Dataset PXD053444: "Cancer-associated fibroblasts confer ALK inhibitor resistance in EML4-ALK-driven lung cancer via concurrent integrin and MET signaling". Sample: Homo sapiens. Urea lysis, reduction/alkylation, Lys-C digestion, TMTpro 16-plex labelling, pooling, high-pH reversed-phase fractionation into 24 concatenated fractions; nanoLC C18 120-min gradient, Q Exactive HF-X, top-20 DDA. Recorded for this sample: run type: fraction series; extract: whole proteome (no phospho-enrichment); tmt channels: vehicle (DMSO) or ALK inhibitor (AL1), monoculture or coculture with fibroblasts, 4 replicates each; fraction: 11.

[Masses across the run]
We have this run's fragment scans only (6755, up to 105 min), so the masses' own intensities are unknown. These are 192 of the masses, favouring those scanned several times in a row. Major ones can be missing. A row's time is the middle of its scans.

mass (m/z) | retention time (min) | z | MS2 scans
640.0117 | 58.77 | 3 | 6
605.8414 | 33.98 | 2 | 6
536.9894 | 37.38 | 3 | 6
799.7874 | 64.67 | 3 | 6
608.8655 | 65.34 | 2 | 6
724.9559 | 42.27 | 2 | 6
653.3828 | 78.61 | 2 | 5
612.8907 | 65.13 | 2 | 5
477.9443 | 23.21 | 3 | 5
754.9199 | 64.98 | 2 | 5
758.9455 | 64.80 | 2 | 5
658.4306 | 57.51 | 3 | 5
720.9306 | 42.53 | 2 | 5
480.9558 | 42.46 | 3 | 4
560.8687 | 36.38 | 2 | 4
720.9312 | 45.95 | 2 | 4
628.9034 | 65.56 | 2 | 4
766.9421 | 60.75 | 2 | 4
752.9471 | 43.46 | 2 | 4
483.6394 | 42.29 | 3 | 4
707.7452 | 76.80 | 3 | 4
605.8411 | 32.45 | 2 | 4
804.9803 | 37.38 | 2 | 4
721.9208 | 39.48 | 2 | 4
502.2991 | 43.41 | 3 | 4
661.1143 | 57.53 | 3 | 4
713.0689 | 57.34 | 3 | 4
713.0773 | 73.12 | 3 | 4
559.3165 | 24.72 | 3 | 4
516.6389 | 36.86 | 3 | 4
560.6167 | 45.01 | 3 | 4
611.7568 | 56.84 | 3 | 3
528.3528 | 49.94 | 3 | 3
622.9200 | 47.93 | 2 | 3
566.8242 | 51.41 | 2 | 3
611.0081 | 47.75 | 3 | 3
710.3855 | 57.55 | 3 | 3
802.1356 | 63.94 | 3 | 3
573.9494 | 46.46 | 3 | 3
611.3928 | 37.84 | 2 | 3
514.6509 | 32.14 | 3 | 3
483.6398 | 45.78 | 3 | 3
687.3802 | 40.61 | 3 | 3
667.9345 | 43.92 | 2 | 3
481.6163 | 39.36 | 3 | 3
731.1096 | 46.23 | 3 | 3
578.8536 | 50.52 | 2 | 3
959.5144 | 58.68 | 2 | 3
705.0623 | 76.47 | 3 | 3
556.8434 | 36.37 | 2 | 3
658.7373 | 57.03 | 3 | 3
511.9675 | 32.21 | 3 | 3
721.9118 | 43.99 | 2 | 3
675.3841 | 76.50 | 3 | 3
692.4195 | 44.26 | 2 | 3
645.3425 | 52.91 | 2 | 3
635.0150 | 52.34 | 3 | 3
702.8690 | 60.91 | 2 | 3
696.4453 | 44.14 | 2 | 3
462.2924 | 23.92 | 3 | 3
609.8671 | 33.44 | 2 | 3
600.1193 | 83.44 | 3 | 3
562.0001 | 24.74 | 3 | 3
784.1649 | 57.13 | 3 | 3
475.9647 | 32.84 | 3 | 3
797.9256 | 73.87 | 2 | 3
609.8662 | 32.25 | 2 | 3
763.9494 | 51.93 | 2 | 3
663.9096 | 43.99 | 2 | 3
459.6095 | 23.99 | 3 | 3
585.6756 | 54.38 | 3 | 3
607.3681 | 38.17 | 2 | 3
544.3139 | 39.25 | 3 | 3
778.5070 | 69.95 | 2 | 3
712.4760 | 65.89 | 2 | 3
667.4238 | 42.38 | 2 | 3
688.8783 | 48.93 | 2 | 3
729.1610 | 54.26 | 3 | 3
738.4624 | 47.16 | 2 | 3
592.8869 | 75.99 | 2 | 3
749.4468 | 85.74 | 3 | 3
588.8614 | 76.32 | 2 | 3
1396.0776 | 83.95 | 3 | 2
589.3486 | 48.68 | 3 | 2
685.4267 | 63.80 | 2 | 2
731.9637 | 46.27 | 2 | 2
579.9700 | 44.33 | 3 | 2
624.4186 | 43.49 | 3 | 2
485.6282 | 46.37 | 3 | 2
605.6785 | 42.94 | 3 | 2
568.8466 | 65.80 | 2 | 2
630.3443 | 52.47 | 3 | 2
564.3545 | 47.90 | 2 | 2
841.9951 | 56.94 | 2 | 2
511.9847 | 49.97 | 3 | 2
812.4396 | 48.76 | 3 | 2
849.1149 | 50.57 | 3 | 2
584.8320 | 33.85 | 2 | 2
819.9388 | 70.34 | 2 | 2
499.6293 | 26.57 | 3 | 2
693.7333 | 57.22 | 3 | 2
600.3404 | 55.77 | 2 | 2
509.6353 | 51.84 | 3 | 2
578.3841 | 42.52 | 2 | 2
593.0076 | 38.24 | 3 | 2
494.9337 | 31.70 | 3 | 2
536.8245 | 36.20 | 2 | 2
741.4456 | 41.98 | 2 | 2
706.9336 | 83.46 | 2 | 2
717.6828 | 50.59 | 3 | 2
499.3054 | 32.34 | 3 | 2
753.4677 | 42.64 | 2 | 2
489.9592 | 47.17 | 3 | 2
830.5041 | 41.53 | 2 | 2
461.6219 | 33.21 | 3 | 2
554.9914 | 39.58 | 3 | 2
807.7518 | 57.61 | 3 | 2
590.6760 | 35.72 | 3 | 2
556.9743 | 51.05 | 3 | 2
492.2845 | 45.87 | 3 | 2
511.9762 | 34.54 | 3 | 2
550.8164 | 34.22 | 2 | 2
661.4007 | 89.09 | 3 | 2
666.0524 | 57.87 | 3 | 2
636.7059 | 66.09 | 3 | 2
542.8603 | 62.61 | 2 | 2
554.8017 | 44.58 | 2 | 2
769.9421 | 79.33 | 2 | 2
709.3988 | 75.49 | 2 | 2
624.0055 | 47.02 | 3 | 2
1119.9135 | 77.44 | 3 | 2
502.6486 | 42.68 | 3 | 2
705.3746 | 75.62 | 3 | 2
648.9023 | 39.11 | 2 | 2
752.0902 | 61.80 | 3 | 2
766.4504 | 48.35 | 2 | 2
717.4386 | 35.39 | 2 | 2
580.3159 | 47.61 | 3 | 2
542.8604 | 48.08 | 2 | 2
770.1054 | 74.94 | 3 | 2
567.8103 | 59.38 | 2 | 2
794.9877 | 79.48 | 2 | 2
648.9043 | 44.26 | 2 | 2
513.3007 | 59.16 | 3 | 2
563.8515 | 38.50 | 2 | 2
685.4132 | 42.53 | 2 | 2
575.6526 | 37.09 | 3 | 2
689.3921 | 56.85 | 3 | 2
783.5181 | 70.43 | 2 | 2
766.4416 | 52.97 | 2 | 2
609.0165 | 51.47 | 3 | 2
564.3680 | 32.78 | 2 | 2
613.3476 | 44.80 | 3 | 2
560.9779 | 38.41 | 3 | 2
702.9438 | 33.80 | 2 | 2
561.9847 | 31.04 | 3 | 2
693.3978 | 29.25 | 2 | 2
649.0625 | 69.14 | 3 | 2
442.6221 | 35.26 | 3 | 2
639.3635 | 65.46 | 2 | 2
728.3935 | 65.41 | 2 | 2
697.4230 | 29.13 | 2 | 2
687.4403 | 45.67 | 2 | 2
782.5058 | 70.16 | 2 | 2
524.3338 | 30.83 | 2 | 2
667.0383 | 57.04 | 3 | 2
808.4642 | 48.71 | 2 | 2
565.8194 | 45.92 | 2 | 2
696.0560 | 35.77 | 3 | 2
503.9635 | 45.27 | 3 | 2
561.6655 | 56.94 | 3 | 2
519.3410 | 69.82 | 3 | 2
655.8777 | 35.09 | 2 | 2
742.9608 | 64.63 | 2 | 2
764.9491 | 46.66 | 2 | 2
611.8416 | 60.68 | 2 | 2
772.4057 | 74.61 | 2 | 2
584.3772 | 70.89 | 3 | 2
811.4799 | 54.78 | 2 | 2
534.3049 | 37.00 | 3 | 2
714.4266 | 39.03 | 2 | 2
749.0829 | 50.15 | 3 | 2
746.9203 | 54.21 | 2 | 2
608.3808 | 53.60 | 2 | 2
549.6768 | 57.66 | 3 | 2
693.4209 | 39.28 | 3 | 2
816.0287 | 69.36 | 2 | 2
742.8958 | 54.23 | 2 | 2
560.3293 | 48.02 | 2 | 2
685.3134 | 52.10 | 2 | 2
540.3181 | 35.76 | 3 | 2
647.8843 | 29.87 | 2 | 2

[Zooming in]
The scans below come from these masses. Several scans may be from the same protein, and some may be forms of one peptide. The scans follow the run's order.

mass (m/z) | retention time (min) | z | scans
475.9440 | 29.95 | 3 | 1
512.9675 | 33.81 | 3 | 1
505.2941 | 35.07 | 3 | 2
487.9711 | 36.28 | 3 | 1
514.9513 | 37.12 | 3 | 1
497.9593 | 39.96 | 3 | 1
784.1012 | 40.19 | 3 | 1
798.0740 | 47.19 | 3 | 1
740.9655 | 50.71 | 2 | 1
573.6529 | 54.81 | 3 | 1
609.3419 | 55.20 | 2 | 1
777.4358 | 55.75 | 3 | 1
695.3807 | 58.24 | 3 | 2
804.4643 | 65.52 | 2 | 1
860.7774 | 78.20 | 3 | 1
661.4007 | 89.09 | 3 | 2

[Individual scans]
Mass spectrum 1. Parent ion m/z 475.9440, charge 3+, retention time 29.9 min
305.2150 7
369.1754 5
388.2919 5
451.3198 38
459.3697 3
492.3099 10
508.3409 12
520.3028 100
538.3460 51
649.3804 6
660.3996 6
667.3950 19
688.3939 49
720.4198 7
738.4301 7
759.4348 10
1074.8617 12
Labelled peaks: [(451.3198, "y1 +K(tmtpro)"), (538.3460, "y2 +S"), (667.3950, "y3 +E"), (738.4301, "y4 +A"), (520.3028, "b3 +(tmtpro)-SGA"), (688.3939, "b5 +PA"), (759.4348, "b6 +A"), (649.3804, "y3-H2O"), (720.4198, "y4-H2O"), (492.3099, "a3"), (660.3996, "a5"), (369.1754, "internal PAAE"), (305.2150, "intact tag")]
Leading candidate: (tmtpro)-SGAPAAESK(tmtpro), probability 99%

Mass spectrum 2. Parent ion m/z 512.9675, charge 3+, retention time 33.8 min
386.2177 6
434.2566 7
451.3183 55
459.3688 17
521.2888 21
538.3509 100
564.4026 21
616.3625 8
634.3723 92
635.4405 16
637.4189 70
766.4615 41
Labelled peaks: [(451.3183, "y1 +K(tmtpro)"), (538.3509, "y2 +S"), (637.4189, "y3 +V"), (766.4615, "y4 +E"), (434.2566, "b1 +(tmtpro)-E"), (521.2888, "b2 +S"), (634.3723, "b3 +L"), (386.2177, "b4²⁺ +H"), (616.3625, "b3-H2O")]
Leading candidate: (tmtpro)-ESLHEVSK(tmtpro), probability 99%

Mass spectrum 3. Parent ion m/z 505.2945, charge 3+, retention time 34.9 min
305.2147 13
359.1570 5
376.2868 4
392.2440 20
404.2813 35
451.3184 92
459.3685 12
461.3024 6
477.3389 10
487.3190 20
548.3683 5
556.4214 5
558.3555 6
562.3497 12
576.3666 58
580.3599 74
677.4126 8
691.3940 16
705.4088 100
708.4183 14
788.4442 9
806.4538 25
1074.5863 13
Labelled peaks: [(451.3184, "y1 +K(tmtpro)"), (580.3599, "y2 +E"), (708.4183, "y3 +Q"), (404.2813, "b1 +(tmtpro)-V"), (576.3666, "b3 +TA"), (705.4088, "b4 +E"), (806.4538, "b5 +T"), (562.3497, "y2-H2O"), (691.3940, "y3-NH3"), (487.3190, "b2-H2O"), (558.3555, "b3-H2O"), (788.4442, "b5-H2O"), (376.2868, "a1"), (477.3389, "a2"), (548.3683, "a3"), (677.4126, "a4"), (359.1570, "internal ETQ"), (305.2147, "intact tag")]
Leading candidate: (tmtpro)-VTAETQEK(tmtpro), probability 99%

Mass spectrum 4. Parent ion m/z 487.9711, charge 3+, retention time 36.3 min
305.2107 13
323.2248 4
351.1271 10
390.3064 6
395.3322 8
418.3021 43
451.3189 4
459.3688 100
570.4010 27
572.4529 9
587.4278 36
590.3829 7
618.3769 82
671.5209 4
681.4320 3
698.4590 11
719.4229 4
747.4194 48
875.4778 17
Labelled peaks: none made
Leading candidate: unassigned

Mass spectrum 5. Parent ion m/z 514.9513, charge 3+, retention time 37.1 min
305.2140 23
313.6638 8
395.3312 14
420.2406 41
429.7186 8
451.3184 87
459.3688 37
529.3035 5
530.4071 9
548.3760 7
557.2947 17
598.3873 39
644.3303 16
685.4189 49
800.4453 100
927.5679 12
Labelled peaks: [(451.3184, "y1 +K(tmtpro)"), (598.3873, "y2 +F"), (685.4189, "y3 +S"), (800.4453, "y4 +D"), (420.2406, "b1 +(tmtpro)-D"), (557.2947, "b2 +H"), (644.3303, "b3 +S"), (429.7186, "b5²⁺ +VD"), (313.6638, "b3-H2O²⁺"), (529.3035, "a2"), (305.2140, "intact tag")]
Leading candidate: (tmtpro)-DHSVDSFK(tmtpro), probability 99%

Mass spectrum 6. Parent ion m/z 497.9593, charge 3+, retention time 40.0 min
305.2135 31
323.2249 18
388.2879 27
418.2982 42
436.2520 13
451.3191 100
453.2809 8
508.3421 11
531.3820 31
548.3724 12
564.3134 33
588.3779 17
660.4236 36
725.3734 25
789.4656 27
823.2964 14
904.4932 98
Labelled peaks: [(451.3191, "y1 +K(tmtpro)"), (588.3779, "y2 +H"), (418.2982, "b1 +(tmtpro)-I"), (531.3820, "b2 +L"), (660.4236, "b3 +E"), (789.4656, "b4 +E"), (904.4932, "b5 +D"), (305.2135, "intact tag")]
Leading candidate: (tmtpro)-ILEEDHK(tmtpro), probability 99%

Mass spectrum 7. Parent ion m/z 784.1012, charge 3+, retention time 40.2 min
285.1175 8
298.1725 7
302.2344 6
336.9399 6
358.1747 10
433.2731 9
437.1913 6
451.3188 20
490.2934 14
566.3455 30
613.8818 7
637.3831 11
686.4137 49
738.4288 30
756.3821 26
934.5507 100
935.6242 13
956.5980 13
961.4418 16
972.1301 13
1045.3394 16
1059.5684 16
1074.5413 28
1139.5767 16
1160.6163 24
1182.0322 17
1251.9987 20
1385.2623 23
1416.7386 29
Labelled peaks: [(451.3188, "y1 +K(tmtpro)"), (566.3455, "y2 +D"), (637.3831, "y3 +A"), (738.4288, "y4 +T"), (934.5507, "y6 +PV"), (433.2731, "b1 +(tmtpro)-Q"), (490.2934, "b2 +G"), (686.4137, "b4 +PV"), (1059.5684, "b8"), (1160.6163, "b9 +T"), (1416.7386, "b11 +QQ")]
Leading candidate: (tmtpro)-QGPVSQSATQQPVTADK(tmtpro), probability 99%

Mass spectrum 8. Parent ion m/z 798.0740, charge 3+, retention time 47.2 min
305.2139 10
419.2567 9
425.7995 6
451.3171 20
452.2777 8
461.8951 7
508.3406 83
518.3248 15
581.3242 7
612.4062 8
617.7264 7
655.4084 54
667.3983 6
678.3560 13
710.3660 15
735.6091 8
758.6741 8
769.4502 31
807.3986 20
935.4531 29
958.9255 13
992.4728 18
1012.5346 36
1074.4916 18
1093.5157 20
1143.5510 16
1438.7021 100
Labelled peaks: [(451.3171, "y1 +K(tmtpro)"), (508.3406, "y2 +G"), (655.4084, "y3 +F"), (769.4502, "y4 +N"), (1012.5346, "y6 +DQ"), (419.2567, "b1 +(tmtpro)-N"), (518.3248, "b2 +V"), (678.3560, "b3 +C(cam)"), (807.3986, "b4 +E"), (935.4531, "b5 +Q"), (992.4728, "b6 +G"), (1093.5157, "b7 +T"), (305.2139, "intact tag")]
Leading candidate: (tmtpro)-NVC(cam)EQGTSTVDQNFGK(tmtpro), probability 99%

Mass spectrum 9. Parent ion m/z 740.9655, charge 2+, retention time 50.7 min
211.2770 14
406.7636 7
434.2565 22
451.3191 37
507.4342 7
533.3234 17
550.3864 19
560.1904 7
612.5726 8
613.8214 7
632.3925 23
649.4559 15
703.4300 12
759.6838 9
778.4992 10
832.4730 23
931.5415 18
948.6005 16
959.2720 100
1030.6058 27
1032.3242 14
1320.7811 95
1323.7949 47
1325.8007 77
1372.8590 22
Labelled peaks: [(451.3191, "y1 +K(tmtpro)"), (550.3864, "y2 +V"), (649.4559, "y3 +V"), (778.4992, "y4 +E"), (948.6005, "y6 +VA"), (434.2565, "b1 +(tmtpro)-E"), (533.3234, "b2 +V"), (632.3925, "b3 +V"), (703.4300, "b4 +A"), (832.4730, "b5 +E"), (931.5415, "b6 +V"), (1030.6058, "b7 +V")]
Leading candidate: (tmtpro)-EVVAEVVK(tmtpro), probability 99%

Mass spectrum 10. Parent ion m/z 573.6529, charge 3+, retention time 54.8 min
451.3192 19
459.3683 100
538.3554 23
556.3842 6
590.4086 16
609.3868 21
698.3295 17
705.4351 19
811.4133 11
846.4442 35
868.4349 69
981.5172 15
Labelled peaks: [(451.3192, "y1 +K(tmtpro)"), (538.3554, "y2 +S"), (609.3868, "y3 +A"), (698.3295, "b3 +(tmtpro)-YDD"), (811.4133, "b4 +L"), (868.4349, "b5 +G"), (981.5172, "b6 +L")]
Leading candidate: (tmtpro)-YDDLGLEASK(tmtpro), probability 99%

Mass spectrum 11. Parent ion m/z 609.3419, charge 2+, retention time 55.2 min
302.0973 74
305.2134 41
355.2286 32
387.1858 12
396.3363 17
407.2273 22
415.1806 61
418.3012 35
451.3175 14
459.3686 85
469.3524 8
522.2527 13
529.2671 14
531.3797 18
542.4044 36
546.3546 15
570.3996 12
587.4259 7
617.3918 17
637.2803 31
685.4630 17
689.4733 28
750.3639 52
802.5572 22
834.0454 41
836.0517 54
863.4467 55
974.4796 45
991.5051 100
Labelled peaks: none made
Leading candidate: unknown

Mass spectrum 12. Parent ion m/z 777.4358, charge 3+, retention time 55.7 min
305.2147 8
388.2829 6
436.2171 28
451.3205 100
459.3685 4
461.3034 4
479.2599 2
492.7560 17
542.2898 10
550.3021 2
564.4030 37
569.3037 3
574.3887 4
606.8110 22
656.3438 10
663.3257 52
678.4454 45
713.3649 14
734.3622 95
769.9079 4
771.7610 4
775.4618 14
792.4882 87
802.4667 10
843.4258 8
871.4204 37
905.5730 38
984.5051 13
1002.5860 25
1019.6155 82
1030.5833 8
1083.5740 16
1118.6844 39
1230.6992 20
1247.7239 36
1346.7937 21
Labelled peaks: [(451.3205, "y1 +K(tmtpro)"), (564.4030, "y2 +I"), (678.4454, "y3 +N"), (792.4882, "y4 +N"), (905.5730, "y5 +L"), (1019.6155, "y6 +N"), (1118.6844, "y7 +V"), (1247.7239, "y8 +E"), (1346.7937, "y9 +V"), (663.3257, "b3 +(tmtpro)-END"), (734.3622, "b4 +A"), (871.4204, "b5 +H"), (436.2171, "b5²⁺"), (984.5051, "b6 +L"), (492.7560, "b6²⁺"), (1083.5740, "b7 +V"), (542.2898, "b7²⁺"), (606.8110, "b8²⁺ +E"), (656.3438, "b9²⁺ +V"), (713.3649, "b10²⁺ +N"), (769.9079, "b11²⁺ +L"), (775.4618, "y4-NH3"), (1002.5860, "y6-NH3"), (1230.6992, "y8-NH3"), (843.4258, "a5"), (771.7610, "parent-NH3³⁺"), (479.2599, "internal HLVE"), (305.2147, "intact tag")]
Leading candidate: (tmtpro)-ENDAHLVEVNLNNIK(tmtpro), probability 99%

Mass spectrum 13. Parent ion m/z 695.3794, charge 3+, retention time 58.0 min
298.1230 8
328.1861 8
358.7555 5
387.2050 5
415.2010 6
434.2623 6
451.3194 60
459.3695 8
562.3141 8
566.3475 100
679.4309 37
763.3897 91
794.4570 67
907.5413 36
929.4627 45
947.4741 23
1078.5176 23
Labelled peaks: [(451.3194, "y1 +K(tmtpro)"), (566.3475, "y2 +D"), (679.4309, "y3 +I"), (794.4570, "y4 +D"), (907.5413, "y5 +L"), (562.3141, "b2 +(tmtpro)-EQ"), (763.3897, "b4 +SN"), (947.4741, "b6 +PS"), (1078.5176, "b7 +M"), (929.4627, "b6-H2O"), (328.1861, "internal VLD"), (415.2010, "internal PSMV")]
Leading candidate: (tmtpro)-EQSNPSMVLDIDK(tmtpro), probability 99%

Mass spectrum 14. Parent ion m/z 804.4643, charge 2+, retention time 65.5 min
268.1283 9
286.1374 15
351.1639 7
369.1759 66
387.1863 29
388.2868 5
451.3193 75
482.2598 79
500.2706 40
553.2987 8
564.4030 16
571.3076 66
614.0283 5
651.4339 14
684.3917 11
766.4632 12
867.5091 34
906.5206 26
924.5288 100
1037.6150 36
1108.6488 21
Labelled peaks: [(451.3193, "y1 +K(tmtpro)"), (564.4030, "y2 +I"), (651.4339, "y3 +S"), (766.4632, "y4 +D"), (867.5091, "y5 +T"), (924.5288, "y6 +G"), (1037.6150, "y7 +L"), (1108.6488, "y8 +A"), (286.1374, "b3 +(ac)-ATA"), (387.1863, "b4 +T"), (500.2706, "b5 +I"), (571.3076, "b6 +A"), (684.3917, "b7 +L"), (906.5206, "y6-H2O"), (268.1283, "b3-H2O"), (369.1759, "b4-H2O"), (482.2598, "b5-H2O"), (553.2987, "b6-H2O")]
Leading candidate: (ac)-ATATIALGTDSIK(tmtpro), probability 99%

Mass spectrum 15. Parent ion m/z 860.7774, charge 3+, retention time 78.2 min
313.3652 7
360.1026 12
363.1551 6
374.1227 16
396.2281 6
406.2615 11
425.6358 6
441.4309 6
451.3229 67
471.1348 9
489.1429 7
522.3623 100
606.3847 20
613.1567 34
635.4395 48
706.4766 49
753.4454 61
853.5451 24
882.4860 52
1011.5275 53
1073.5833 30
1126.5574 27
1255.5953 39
Labelled peaks: [(451.3229, "y1 +K(tmtpro)"), (635.4395, "y3 +IA"), (706.4766, "y4 +A"), (853.5451, "y5 +F"), (406.2615, "b1 +(tmtpro)-T"), (753.4454, "b4 +SLF"), (882.4860, "b5 +E"), (1011.5275, "b6 +E"), (1126.5574, "b7 +D"), (1255.5953, "b8 +E"), (360.1026, "internal EDD"), (489.1429, "internal DEED")]
Leading candidate: (tmtpro)-TSLFEEDEEDDLFAIAK(tmtpro), probability 99%

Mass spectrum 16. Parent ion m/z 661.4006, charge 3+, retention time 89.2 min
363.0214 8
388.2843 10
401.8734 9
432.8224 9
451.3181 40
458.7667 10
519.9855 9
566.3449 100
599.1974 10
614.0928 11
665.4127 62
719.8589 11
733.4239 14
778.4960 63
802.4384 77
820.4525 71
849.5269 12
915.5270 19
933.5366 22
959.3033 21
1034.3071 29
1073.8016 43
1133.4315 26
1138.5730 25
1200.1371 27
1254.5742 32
Labelled peaks: [(451.3181, "y1 +K(tmtpro)"), (566.3449, "y2 +D"), (665.4127, "y3 +V"), (778.4960, "y4 +L"), (849.5269, "y5 +A"), (733.4239, "b4"), (820.4525, "b5 +S"), (933.5366, "b6 +I"), (802.4384, "b5-H2O"), (915.5270, "b6-H2O")]
Leading candidate: (tmtpro)-MSPLSIVTALVDK(tmtpro), probability 99%

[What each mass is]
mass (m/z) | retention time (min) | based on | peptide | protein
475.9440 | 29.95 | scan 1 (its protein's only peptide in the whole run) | (tmtpro)-SGAPAAESK(tmtpro) | PHPT1 (rests on one peptide)
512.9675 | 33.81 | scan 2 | (tmtpro)-ESLHEVSK(tmtpro) | TIMM44
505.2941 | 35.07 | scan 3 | (tmtpro)-VTAETQEK(tmtpro) | GOLGA1
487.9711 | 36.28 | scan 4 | not assigned | -
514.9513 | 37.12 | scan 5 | (tmtpro)-DHSVDSFK(tmtpro) | WASHC2A
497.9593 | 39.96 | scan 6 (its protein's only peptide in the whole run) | (tmtpro)-ILEEDHK(tmtpro) | EIF4ENIF1 (rests on one peptide)
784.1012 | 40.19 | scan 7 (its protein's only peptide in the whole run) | (tmtpro)-QGPVSQSATQQPVTADK(tmtpro) | WAC (rests on one peptide)
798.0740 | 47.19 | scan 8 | (tmtpro)-NVC(cam)EQGTSTVDQNFGK(tmtpro) | TP53BP1
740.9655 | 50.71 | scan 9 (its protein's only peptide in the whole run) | (tmtpro)-EVVAEVVK(tmtpro) | DKC1 (rests on one peptide)
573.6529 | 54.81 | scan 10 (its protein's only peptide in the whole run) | (tmtpro)-YDDLGLEASK(tmtpro) | LIMD1 (rests on one peptide)
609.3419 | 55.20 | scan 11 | not assigned | -
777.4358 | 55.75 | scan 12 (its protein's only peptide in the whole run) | (tmtpro)-ENDAHLVEVNLNNIK(tmtpro) | TMOD3 (rests on one peptide)
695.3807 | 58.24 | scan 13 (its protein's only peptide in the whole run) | (tmtpro)-EQSNPSMVLDIDK(tmtpro) | ROCK1 (rests on one peptide)
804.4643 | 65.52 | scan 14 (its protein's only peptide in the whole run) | (ac)-ATATIALGTDSIK(tmtpro) | PUF60 (rests on one peptide)
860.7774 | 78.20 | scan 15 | (tmtpro)-TSLFEEDEEDDLFAIAK(tmtpro) | WASHC2A
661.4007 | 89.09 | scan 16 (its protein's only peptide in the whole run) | (tmtpro)-MSPLSIVTALVDK(tmtpro) | ACOT9 (rests on one peptide)

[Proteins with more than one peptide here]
- Scans 5 and 15: 2 peptides of WASH complex subunit 2A (WASHC2A, Q641Q2). These scans cover residues 662-678 and 907-914 of its 1341 residues.